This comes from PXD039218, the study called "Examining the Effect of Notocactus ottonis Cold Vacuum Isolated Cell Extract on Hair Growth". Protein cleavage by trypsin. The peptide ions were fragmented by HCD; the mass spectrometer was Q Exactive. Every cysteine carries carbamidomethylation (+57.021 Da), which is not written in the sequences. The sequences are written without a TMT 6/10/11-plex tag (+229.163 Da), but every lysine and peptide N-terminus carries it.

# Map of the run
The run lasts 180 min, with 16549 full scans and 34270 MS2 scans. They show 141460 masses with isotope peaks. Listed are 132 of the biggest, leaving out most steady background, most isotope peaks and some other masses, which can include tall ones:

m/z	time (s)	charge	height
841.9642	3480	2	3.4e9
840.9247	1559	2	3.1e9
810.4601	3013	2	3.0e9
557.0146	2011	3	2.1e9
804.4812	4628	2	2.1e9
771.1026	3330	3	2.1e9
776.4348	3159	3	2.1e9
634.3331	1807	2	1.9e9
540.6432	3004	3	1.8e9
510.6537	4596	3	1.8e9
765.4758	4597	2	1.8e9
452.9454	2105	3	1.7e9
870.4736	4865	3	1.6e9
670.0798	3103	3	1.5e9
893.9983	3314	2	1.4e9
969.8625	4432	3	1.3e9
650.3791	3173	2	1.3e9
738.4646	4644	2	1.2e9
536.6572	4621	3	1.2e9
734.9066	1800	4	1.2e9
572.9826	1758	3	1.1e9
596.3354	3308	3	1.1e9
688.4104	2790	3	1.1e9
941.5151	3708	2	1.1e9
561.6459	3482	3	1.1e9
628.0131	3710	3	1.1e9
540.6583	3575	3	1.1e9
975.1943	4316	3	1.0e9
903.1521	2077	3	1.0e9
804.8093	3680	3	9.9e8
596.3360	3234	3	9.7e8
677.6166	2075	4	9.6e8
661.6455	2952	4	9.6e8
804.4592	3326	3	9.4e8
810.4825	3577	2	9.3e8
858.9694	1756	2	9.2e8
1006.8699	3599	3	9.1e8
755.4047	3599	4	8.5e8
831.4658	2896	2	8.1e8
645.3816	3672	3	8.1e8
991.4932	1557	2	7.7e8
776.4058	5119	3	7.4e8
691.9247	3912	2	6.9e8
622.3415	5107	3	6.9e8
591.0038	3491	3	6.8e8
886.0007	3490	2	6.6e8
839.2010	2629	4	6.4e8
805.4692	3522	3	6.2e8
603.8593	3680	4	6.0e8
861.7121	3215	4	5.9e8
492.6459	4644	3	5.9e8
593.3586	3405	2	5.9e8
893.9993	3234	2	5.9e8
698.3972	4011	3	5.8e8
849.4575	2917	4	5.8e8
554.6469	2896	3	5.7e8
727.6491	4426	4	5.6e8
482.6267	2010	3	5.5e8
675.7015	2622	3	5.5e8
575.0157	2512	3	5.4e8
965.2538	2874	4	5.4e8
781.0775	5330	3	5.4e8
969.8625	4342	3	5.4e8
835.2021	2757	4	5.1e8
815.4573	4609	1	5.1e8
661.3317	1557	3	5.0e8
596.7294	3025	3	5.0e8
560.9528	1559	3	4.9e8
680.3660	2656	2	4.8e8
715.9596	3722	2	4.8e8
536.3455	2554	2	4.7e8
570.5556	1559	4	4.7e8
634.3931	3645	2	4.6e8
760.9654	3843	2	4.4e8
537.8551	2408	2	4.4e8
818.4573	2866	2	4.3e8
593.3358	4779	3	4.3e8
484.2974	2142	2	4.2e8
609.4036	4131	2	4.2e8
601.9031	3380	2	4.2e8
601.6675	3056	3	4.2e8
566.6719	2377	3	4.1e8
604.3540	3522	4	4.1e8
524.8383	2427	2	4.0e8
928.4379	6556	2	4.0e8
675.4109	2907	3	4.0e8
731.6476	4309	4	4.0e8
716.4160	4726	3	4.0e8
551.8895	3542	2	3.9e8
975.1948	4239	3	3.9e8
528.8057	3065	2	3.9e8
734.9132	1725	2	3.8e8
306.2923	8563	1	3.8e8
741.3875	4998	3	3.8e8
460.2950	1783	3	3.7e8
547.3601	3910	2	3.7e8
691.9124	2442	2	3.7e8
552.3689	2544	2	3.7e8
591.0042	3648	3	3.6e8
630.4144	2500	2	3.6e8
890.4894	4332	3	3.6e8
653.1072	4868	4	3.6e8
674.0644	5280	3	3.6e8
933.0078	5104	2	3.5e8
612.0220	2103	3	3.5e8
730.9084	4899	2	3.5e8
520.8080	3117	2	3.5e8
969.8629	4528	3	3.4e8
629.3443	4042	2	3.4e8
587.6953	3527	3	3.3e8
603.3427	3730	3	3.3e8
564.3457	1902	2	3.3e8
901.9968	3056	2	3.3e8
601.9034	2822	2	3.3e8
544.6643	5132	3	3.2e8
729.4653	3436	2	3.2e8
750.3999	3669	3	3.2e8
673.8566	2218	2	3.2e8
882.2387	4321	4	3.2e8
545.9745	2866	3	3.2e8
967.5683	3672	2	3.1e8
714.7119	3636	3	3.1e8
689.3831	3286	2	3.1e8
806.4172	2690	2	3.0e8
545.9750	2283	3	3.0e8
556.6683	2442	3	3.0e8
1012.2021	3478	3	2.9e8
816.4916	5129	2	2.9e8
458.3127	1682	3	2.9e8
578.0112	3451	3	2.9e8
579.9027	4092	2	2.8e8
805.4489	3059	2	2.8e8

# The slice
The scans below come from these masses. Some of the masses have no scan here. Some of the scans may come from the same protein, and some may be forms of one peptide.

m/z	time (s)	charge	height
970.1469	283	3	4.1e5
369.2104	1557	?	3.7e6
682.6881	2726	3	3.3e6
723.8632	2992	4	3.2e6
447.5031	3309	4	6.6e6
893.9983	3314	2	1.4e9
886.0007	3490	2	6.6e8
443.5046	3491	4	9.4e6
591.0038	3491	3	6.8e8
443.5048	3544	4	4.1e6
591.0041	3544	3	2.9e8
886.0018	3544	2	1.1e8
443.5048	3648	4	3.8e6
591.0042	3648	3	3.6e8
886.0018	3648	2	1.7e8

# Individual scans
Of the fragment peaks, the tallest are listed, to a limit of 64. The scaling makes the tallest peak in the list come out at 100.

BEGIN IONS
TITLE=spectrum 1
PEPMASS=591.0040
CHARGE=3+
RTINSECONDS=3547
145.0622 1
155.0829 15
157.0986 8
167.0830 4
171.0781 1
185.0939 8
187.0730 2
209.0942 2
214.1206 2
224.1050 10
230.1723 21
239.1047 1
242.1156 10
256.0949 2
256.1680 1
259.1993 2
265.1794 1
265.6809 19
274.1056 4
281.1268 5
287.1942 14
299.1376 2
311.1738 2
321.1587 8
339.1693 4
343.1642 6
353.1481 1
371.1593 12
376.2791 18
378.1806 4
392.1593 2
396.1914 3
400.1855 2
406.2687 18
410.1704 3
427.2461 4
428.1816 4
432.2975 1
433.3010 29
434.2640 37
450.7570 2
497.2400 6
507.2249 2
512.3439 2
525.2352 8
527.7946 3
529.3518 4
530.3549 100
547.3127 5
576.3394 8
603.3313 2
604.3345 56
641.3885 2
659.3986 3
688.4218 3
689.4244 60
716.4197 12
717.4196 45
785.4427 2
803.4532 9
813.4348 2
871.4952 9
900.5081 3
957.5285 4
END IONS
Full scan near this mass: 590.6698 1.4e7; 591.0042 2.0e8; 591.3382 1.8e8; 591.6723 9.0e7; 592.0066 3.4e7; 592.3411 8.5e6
Sequences that fit:
1. GFP[Oxidation]GLPGPSGEPGK [probable, 90%]
Identified fragments:
ion	m/z
internal SG	145.0622
internal PG	155.0829
internal PS-CO	157.0986
internal PS-H2O	167.0830
internal P[Oxidation]G	171.0781
internal PS	185.0939
internal GE	187.0730
internal GPS-H2O	224.1050
intact tag	230.1723
internal GPS	242.1156
internal SGE-H2O	256.0949
a1	259.1993
y3^2+	265.6809
internal SGE	274.1056
b1	287.1942
internal GPSG	299.1376
internal PGPS	339.1693
internal PSGE	371.1593
y1	376.2791
internal PGPSG	396.1914
a2	406.2687
y2	433.3010
b2	434.2640
y7^2+	450.7570
y3-H2O	512.3439
internal PGPSGE	525.2352
y9^2+	527.7946
y3	530.3549
b3	547.3127
a4	576.3394
b4	604.3345
y4-H2O	641.3885
y4	659.3986
a5	689.4244
y5	716.4197
b5	717.4196
y6-H2O	785.4427
y6	803.4532
b7	871.4952
y7	900.5081
y8	957.5285

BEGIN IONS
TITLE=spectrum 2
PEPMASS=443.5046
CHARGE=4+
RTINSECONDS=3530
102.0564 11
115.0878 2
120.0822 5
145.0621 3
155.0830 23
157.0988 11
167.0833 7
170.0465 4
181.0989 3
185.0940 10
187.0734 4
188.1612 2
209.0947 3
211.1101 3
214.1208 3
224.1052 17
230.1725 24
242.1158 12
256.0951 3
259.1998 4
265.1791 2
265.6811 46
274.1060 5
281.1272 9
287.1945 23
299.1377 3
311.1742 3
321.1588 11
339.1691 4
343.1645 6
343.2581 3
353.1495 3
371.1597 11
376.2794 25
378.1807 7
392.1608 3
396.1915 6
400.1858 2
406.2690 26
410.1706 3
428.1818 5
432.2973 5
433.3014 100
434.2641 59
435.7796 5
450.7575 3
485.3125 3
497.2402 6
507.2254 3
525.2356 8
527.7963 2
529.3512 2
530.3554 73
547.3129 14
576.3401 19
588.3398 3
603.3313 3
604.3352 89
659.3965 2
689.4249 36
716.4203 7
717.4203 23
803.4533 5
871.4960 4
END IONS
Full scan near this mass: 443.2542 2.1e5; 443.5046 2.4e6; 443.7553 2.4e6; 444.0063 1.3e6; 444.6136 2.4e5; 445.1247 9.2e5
Same neutral mass as scan 1, at another charge and at about the same time. Shared peaks include that scan's y2, y3, y3^2+, y4, y5, y6, y7^2+ and y9^2+.
Sequences that fit:
1. GFP[Oxidation]GLPGPSGEPGK [probable, 90%]
Identified fragments:
ion	m/z
Imm-E	102.0564
Imm-F	120.0822
internal SG	145.0621
internal PG	155.0830
internal PS-CO	157.0988
internal PS-H2O	167.0833
internal PS	185.0940
internal GE	187.0734
internal GPS-H2O	224.1052
intact tag	230.1725
internal GPS	242.1158
internal SGE-H2O	256.0951
a1	259.1998
y3^2+	265.6811
internal SGE	274.1060
b1	287.1945
internal GPSG	299.1377
internal PGPS	339.1691
internal PSGE	371.1597
y1	376.2794
internal PGPSG	396.1915
a2	406.2690
y2	433.3014
b2	434.2641
y7^2+	450.7575
internal PGPSGE	525.2356
y9^2+	527.7963
y3	530.3554
b3	547.3129
a4	576.3401
b4	604.3352
y4	659.3965
a5	689.4249
y5	716.4203
b5	717.4203
y6	803.4533
b7	871.4960

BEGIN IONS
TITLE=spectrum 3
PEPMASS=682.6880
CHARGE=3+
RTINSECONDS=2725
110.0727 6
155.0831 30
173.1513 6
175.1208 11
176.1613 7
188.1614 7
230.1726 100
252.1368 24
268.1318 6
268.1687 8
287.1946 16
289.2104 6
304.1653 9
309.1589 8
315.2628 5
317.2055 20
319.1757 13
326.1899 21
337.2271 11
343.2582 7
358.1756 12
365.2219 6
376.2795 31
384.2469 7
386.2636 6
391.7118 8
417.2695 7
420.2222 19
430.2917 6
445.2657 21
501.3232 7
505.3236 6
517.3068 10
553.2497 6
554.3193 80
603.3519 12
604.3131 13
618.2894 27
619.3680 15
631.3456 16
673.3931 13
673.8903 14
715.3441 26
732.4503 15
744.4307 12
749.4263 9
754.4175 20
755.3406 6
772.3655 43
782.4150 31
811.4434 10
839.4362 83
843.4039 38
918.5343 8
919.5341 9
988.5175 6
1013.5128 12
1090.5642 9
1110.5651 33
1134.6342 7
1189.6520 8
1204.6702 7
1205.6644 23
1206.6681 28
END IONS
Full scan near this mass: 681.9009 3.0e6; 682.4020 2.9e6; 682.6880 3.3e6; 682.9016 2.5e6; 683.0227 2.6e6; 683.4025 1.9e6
Sequences that fit:
1. GPP[Oxidation]GPMGPPGLAGPP[Oxidation]GESGR [likely, 70%]
Identified fragments:
ion	m/z
internal GP	155.0831
y1	175.1208
intact tag	230.1726
internal GPP	252.1368
internal PP[Oxidation]G	268.1318
internal PGL	268.1687
b1	287.1946
internal GPPG	309.1589
y3	319.1757
y7^2+	358.1756
internal PPGL	365.2219
b2	384.2469
internal PP[Oxidation]GPMG	553.2497
b4	554.3193
y13^2+	604.3131
y6	618.2894
y7	715.3441
a6	754.4175
y8-NH3	755.3406
y8	772.3655
b6	782.4150
a7	811.4434
b7	839.4362
y9	843.4039
y11	1013.5128
b10	1090.5642
y12	1110.5651

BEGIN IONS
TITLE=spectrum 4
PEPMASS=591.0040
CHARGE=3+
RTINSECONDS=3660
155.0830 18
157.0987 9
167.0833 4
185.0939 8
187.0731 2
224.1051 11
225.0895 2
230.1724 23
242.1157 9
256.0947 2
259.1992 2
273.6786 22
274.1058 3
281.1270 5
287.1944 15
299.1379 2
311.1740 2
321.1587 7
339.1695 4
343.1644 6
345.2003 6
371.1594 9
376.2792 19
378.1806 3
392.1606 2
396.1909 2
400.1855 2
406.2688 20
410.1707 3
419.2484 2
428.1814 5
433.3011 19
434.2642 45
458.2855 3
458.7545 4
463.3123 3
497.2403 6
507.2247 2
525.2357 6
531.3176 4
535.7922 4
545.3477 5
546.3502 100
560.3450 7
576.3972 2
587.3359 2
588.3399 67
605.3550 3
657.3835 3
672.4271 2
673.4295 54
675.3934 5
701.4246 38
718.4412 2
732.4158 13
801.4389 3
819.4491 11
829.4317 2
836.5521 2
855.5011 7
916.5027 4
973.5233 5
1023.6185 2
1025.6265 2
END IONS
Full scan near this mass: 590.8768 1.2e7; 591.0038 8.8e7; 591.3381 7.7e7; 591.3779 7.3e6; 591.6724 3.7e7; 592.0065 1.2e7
The same precursor as scan 1, but 2 min later. A modification may sit on another residue here, which would move the fragments between the two sites. Recurring here: that scan's b1, b2, y1 and y2.
Sequences that fit:
1. GFPGLPGPSGEP[Oxidation]GK [probable, 90%]
Identified fragments:
ion	m/z
internal PG	155.0830
internal PS-CO	157.0987
internal PS-H2O	167.0833
internal PS	185.0939
internal GE	187.0731
internal GPS-H2O	224.1051
intact tag	230.1724
internal GPS	242.1157
internal SGE-H2O	256.0947
a1	259.1992
y3^2+	273.6786
internal SGE	274.1058
b1	287.1944
internal GPSG	299.1379
internal PGPS	339.1695
internal PSGE	371.1594
y1	376.2792
internal PGPSG	396.1909
a2	406.2688
y2	433.3011
b2	434.2642
y7^2+	458.7545
internal PGPSGE	525.2357
b3	531.3176
y9^2+	535.7922
y3	546.3502
a4	560.3450
b4	588.3399
y4-H2O	657.3835
a5	673.4295
y4	675.3934
b5	701.4246
y5	732.4158
y6-H2O	801.4389
y6	819.4491
b7	855.5011
y7	916.5027
y8	973.5233

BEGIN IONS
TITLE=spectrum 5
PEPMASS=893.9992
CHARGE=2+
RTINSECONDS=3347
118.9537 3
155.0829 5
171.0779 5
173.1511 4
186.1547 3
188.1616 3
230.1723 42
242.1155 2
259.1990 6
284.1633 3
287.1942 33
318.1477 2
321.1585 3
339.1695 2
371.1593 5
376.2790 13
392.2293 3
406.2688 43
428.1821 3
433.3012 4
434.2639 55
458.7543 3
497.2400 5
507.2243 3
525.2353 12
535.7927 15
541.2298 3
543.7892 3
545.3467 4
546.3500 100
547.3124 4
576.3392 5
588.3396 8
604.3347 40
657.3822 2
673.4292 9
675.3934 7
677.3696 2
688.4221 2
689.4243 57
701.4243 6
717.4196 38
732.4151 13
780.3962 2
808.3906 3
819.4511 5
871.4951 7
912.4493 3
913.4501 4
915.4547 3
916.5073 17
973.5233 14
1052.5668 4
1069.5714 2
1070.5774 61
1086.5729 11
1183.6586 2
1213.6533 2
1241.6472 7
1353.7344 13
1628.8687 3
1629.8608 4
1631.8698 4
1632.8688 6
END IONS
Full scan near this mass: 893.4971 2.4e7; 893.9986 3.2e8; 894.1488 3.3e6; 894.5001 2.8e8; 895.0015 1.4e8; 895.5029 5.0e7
Relative to scan 1, this peptide measures about 15.99 Da heavier. Shared peaks include scan 1's b1, b2, b3, b4, b5, b7, y1 and y2. Shifted by that mass: that scan's y3 to 546.3500, y4 to 675.3934, y5 to 732.4151, y6 to 819.4511, y7 to 916.5073.
Sequences that fit:
1. GFP[Oxidation]GLPGPSGEP[Oxidation]GK [probable, 90%]
Identified fragments:
ion	m/z
internal PG	155.0829
internal P[Oxidation]G	171.0779
intact tag	230.1723
internal GPS	242.1155
a1	259.1990
internal P[Oxidation]GL	284.1633
b1	287.1942
internal FP[Oxidation]G	318.1477
internal PGPS	339.1695
internal PSGE	371.1593
y1	376.2790
a2	406.2688
y2	433.3012
b2	434.2639
y7^2+	458.7543
internal PGPSGE	525.2353
y9^2+	535.7927
internal PSGEP[Oxidation]G	541.2298
y3	546.3500
b3	547.3124
a4	576.3392
b4	604.3347
y4-H2O	657.3822
y4	675.3934
y12^2+	677.3696
a5	689.4243
b5	717.4196
y5	732.4151
y6	819.4511
b7	871.4951
y7	916.5073
y8	973.5233
y9-H2O	1052.5668
y9	1070.5774
y10	1183.6586
a11	1213.6533
b11	1241.6472
y12	1353.7344

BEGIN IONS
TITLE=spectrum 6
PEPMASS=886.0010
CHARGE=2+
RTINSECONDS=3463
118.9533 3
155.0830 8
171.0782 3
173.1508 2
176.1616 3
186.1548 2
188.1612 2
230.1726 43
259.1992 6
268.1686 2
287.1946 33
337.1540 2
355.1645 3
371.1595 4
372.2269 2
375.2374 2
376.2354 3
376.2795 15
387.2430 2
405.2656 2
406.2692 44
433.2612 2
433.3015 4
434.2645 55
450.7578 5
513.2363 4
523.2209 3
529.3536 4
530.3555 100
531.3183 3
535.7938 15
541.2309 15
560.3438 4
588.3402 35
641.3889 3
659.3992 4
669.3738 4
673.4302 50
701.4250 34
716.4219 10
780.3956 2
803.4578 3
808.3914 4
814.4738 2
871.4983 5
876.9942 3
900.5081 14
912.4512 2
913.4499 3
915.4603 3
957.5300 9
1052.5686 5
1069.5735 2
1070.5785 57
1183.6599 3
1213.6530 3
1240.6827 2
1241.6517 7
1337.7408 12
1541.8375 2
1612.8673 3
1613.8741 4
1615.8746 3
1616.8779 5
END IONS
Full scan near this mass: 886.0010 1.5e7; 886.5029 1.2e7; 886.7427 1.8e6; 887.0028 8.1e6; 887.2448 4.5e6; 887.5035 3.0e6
Same neutral mass as scan 2, in a different charge state. A modification may sit on another residue here, which would move the fragments between the two sites. Shared peaks include that scan's b7, y1, y2, y3, y4, y5, y6 and y7^2+.
Sequences that fit:
1. GFPGLP[Oxidation]GPSGEPGK [probable, 90%]
Identified fragments:
ion	m/z
internal PG	155.0830
internal P[Oxidation]G	171.0782
intact tag	230.1726
a1	259.1992
internal PGL	268.1686
b1	287.1946
internal P[Oxidation]GPS	355.1645
internal PSGE	371.1595
y1	376.2795
a2	406.2692
y2	433.3015
b2	434.2645
y7^2+	450.7578
y3	530.3555
b3	531.3183
y9^2+	535.7938
internal P[Oxidation]GPSGE	541.2309
a4	560.3438
b4	588.3402
y4-H2O	641.3889
y4	659.3992
y12^2+	669.3738
a5	673.4302
b5	701.4250
y5	716.4219
y6	803.4578
b6	814.4738
b7	871.4983
precursor-H2O^2+	876.9942
y7	900.5081
y8	957.5300
y9-H2O	1052.5686
y9	1070.5785
y10	1183.6599
a11	1213.6530
y11	1240.6827
b11	1241.6517
y12	1337.7408

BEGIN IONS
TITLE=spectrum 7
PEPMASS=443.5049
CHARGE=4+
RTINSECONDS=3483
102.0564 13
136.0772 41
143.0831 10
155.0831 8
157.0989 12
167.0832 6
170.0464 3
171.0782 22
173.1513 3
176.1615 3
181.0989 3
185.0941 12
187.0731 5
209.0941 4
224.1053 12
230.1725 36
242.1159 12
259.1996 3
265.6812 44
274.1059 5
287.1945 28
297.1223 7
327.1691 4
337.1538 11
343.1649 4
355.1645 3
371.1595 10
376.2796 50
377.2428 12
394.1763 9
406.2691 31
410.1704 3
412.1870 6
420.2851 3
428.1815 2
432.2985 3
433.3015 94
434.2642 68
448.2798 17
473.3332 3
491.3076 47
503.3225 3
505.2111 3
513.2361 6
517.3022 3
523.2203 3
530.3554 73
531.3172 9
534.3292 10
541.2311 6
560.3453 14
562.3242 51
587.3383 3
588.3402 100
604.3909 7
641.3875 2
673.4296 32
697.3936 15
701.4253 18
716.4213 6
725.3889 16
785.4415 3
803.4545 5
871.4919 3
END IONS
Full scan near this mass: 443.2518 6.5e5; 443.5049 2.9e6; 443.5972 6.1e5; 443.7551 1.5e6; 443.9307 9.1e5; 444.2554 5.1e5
Same neutral mass as scan 1, in a different charge state. A modification may sit on another residue here, which would move the fragments between the two sites. The peaks in common include that scan's b2, b7, y1, y2, y3, y3^2+, y5 and y6.
Sequences that fit:
1. GFPGLP[Oxidation]GPSGEPGK [likely, 70%]
Identified fragments:
ion	m/z
Imm-E	102.0564
internal P[Oxidation]G-CO	143.0831
internal PG	155.0831
internal PS-CO	157.0989
internal PS-H2O	167.0832
internal P[Oxidation]G	171.0782
internal PS	185.0941
internal GE	187.0731
internal GPS-H2O	224.1053
intact tag	230.1725
internal GPS	242.1159
a1	259.1996
y3^2+	265.6812
internal SGE	274.1059
b1	287.1945
internal P[Oxidation]GPS	355.1645
internal PSGE	371.1595
y1	376.2796
a2	406.2691
internal P[Oxidation]GPSG	412.1870
y2	433.3015
b2	434.2642
a3	503.3225
y3	530.3554
b3	531.3172
internal P[Oxidation]GPSGE	541.2311
a4	560.3453
b4	588.3402
y4-H2O	641.3875
a5	673.4296
b5	701.4253
y5	716.4213
y6-H2O	785.4415
y6	803.4545
b7	871.4919

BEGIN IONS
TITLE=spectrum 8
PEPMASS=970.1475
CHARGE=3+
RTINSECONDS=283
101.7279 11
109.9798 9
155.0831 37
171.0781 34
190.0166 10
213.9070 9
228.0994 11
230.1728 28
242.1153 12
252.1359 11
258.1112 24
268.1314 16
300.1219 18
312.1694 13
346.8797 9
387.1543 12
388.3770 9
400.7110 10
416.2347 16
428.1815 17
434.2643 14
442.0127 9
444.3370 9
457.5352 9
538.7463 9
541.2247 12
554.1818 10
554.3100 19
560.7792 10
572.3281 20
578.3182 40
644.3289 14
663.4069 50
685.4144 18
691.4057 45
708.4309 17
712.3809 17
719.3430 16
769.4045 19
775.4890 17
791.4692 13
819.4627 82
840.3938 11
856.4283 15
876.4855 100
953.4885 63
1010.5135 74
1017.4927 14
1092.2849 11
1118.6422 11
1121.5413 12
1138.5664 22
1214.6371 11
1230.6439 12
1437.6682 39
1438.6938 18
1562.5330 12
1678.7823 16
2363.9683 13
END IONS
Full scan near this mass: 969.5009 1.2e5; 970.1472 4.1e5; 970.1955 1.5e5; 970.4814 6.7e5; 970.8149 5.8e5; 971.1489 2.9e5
Sequences that fit:
1. GFSGLQGPP[Oxidation]GSPGSP[Oxidation]GEQGPSGASGPAGPR [unlikely, 30%]
Identified fragments:
ion	m/z
internal GP	155.0831
internal P[Oxidation]G	171.0781
intact tag	230.1728
internal GSP	242.1153
internal EQ	258.1112
internal GPP[Oxidation]	268.1314
internal P[Oxidation]GE	300.1219
y3-NH3	312.1694
internal SP[Oxidation]GE	387.1543
internal P[Oxidation]GEQ	428.1815
b2	434.2643
y6	554.3100
y13-H2O^2+	560.7792
b4	578.3182
a5	663.4069
b5	691.4057
y8	712.3809
y16^2+	719.3430
y9	769.4045
a6	791.4692
b6	819.4627
y10	856.4283
b7	876.4855
y11	953.4885
y12	1010.5135
y13-NH3	1121.5413
y13	1138.5664
b11	1230.6439
y16	1437.6682
y19	1678.7823

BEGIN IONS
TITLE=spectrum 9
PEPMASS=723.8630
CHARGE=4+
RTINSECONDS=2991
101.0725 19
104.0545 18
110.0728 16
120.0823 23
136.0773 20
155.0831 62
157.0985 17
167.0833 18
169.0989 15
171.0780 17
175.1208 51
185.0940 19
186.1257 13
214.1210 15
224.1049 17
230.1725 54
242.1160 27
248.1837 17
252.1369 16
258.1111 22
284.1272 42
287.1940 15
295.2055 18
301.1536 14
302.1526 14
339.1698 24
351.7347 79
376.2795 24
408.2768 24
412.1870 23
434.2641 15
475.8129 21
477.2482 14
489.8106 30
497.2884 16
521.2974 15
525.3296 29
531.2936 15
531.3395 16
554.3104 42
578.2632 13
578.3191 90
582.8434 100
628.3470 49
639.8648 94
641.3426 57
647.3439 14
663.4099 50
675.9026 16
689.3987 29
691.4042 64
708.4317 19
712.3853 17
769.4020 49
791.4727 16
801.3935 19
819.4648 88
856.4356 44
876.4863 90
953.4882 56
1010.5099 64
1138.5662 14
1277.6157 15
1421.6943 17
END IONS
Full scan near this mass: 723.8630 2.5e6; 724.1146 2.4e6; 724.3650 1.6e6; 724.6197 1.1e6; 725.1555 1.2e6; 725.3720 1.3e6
Sequences that fit:
1. GFSGLQGPP[Oxidation]GSPGSPGEQGPSGASGPAGPR [unlikely, 30%]
2. GFSGLQGPPGSP[Oxidation]GSPGEQGPSGASGPAGPR [unlikely, 25%]
3. GFSGLQGPPGSPGSP[Oxidation]GEQGPSGASGPAGPR [unlikely, 15%]
Identified fragments (best match):
ion	m/z
Imm-Q	101.0725
Imm-F	120.0823
internal GP	155.0831
internal SP-CO	157.0985
internal SP-H2O	167.0833
internal PA	169.0989
internal P[Oxidation]G	171.0780
y1	175.1208
internal SP	185.0940
internal GSP-H2O	224.1049
intact tag	230.1725
internal GSP	242.1160
internal EQ	258.1111
internal PGE	284.1272
b1	287.1940
internal PGSP	339.1698
internal PGEQ	412.1870
b2	434.2641
y11^2+	477.2482
y5	497.2884
b3	521.2974
y6	554.3104
b4	578.3191
y7	641.3426
a5	663.4099
b5	691.4042
y8	712.3853
y9	769.4020
a6	791.4727
b6	819.4648
y10	856.4356
b7	876.4863
y11	953.4882
y12	1010.5099
y13	1138.5662
y16	1421.6943

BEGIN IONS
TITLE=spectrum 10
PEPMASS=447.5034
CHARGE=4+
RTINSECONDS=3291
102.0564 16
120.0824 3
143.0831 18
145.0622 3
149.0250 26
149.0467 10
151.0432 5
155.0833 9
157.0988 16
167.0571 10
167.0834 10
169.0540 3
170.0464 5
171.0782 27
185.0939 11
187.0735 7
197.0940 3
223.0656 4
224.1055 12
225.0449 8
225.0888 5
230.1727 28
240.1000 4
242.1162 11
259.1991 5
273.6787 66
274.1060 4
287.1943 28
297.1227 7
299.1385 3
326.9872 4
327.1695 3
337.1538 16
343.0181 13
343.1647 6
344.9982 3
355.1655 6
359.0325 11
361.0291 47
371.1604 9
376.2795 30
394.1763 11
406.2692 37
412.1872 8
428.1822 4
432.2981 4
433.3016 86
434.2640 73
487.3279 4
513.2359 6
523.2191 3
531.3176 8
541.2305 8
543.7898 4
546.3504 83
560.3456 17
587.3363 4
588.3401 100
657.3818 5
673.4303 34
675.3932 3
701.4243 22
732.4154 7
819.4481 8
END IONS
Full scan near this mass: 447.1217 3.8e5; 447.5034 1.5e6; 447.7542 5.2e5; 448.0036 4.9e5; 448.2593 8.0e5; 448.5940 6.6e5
Same neutral mass as scan 5, at another charge. A modification may sit on another residue here, which would move the fragments between the two sites. The peaks in common include that scan's b1, b2, y1, y2, y3, y4, y5 and y6.
Sequences that fit:
1. GFPGLP[Oxidation]GPSGEP[Oxidation]GK [likely, 70%]
Identified fragments:
ion	m/z
Imm-E	102.0564
Imm-F	120.0824
internal P[Oxidation]G-CO	143.0831
internal SG	145.0622
internal PG	155.0833
internal PS-CO	157.0988
internal PS-H2O	167.0834
internal P[Oxidation]G	171.0782
internal PS	185.0939
internal GE	187.0735
internal GPS-H2O	224.1055
intact tag	230.1727
internal GPS	242.1162
a1	259.1991
y3^2+	273.6787
internal SGE	274.1060
b1	287.1943
internal GPSG	299.1385
internal P[Oxidation]GPS	355.1655
internal PSGE	371.1604
y1	376.2795
a2	406.2692
internal P[Oxidation]GPSG	412.1872
y2	433.3016
b2	434.2640
b3	531.3176
internal P[Oxidation]GPSGE	541.2305
y9^2+	543.7898
y3	546.3504
a4	560.3456
b4	588.3401
y4-H2O	657.3818
a5	673.4303
y4	675.3932
b5	701.4243
y5	732.4154
y6	819.4481

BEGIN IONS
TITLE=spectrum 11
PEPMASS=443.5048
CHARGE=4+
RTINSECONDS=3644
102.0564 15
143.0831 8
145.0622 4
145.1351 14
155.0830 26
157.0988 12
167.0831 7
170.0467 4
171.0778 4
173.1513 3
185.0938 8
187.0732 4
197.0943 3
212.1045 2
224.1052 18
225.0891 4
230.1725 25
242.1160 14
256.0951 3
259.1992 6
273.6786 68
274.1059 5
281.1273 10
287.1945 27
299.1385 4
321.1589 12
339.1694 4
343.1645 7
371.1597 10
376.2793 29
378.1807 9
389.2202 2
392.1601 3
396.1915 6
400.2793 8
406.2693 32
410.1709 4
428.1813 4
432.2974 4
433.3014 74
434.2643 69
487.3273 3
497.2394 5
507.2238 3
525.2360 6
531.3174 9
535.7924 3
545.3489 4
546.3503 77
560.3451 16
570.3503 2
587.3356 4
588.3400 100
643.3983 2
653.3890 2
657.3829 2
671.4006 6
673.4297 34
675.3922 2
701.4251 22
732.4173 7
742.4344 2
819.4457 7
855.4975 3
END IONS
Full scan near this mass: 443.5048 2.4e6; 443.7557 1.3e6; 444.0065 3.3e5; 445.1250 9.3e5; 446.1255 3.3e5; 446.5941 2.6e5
Same neutral mass as scan 1, at another charge, but 2 min later. A modification may sit on another residue here, which would move the fragments between the two sites. Recurring here: that scan's b1, b2, y1 and y2.
Sequences that fit:
1. GFPGLPGPSGEP[Oxidation]GK [probable, 90%]
Identified fragments:
ion	m/z
Imm-E	102.0564
internal P[Oxidation]G-CO	143.0831
internal SG	145.0622
internal PG	155.0830
internal PS-CO	157.0988
internal PS-H2O	167.0831
internal P[Oxidation]G	171.0778
internal PS	185.0938
internal GE	187.0732
internal GPS-H2O	224.1052
intact tag	230.1725
internal GPS	242.1160
internal SGE-H2O	256.0951
a1	259.1992
y3^2+	273.6786
internal SGE	274.1059
b1	287.1945
internal GPSG	299.1385
internal PGPS	339.1694
internal PSGE	371.1597
y1	376.2793
internal PGPSG	396.1915
a2	406.2693
y2	433.3014
b2	434.2643
internal PGPSGE	525.2360
b3	531.3174
y9^2+	535.7924
y3	546.3503
a4	560.3451
b4	588.3400
y4-H2O	657.3829
a5	673.4297
y4	675.3922
b5	701.4251
y5	732.4173
y6	819.4457
b7	855.4975

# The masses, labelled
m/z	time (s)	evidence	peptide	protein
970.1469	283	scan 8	GFSGLQGPP[Oxidation]GSPGSP[Oxidation]GEQGPSGASGPAGPR (only a guess)	Col1a1, if the peptide is right
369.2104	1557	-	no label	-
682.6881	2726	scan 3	GPP[Oxidation]GPMGPPGLAGPP[Oxidation]GESGR (uncertain)	Col1a1, if the peptide is right
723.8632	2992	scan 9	GFSGLQGPP[Oxidation]GSPGSPGEQGPSGASGPAGPR (only a guess)	Col1a1, if the peptide is right
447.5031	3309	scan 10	GFPGLP[Oxidation]GPSGEP[Oxidation]GK (uncertain)	Col1a1 (or a close relative), if the peptide is right
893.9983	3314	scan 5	GFP[Oxidation]GLPGPSGEP[Oxidation]GK	Col1a1 (or a close relative)
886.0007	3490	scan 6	GFPGLP[Oxidation]GPSGEPGK	Col1a1 (or a close relative)
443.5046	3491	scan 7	GFPGLP[Oxidation]GPSGEPGK (uncertain)	Col1a1 (or a close relative), if the peptide is right
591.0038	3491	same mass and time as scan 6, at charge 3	GFPGLP[Oxidation]GPSGEPGK	Col1a1 (or a close relative)
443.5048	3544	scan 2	GFP[Oxidation]GLPGPSGEPGK	Col1a1 (or a close relative)
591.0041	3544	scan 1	GFP[Oxidation]GLPGPSGEPGK	Col1a1 (or a close relative)
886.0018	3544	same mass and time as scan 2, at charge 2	GFP[Oxidation]GLPGPSGEPGK	Col1a1 (or a close relative)
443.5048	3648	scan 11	GFPGLPGPSGEP[Oxidation]GK	Col1a1 (or a close relative)
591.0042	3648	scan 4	GFPGLPGPSGEP[Oxidation]GK	Col1a1 (or a close relative)
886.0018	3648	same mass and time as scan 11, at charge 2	GFPGLPGPSGEP[Oxidation]GK	Col1a1 (or a close relative)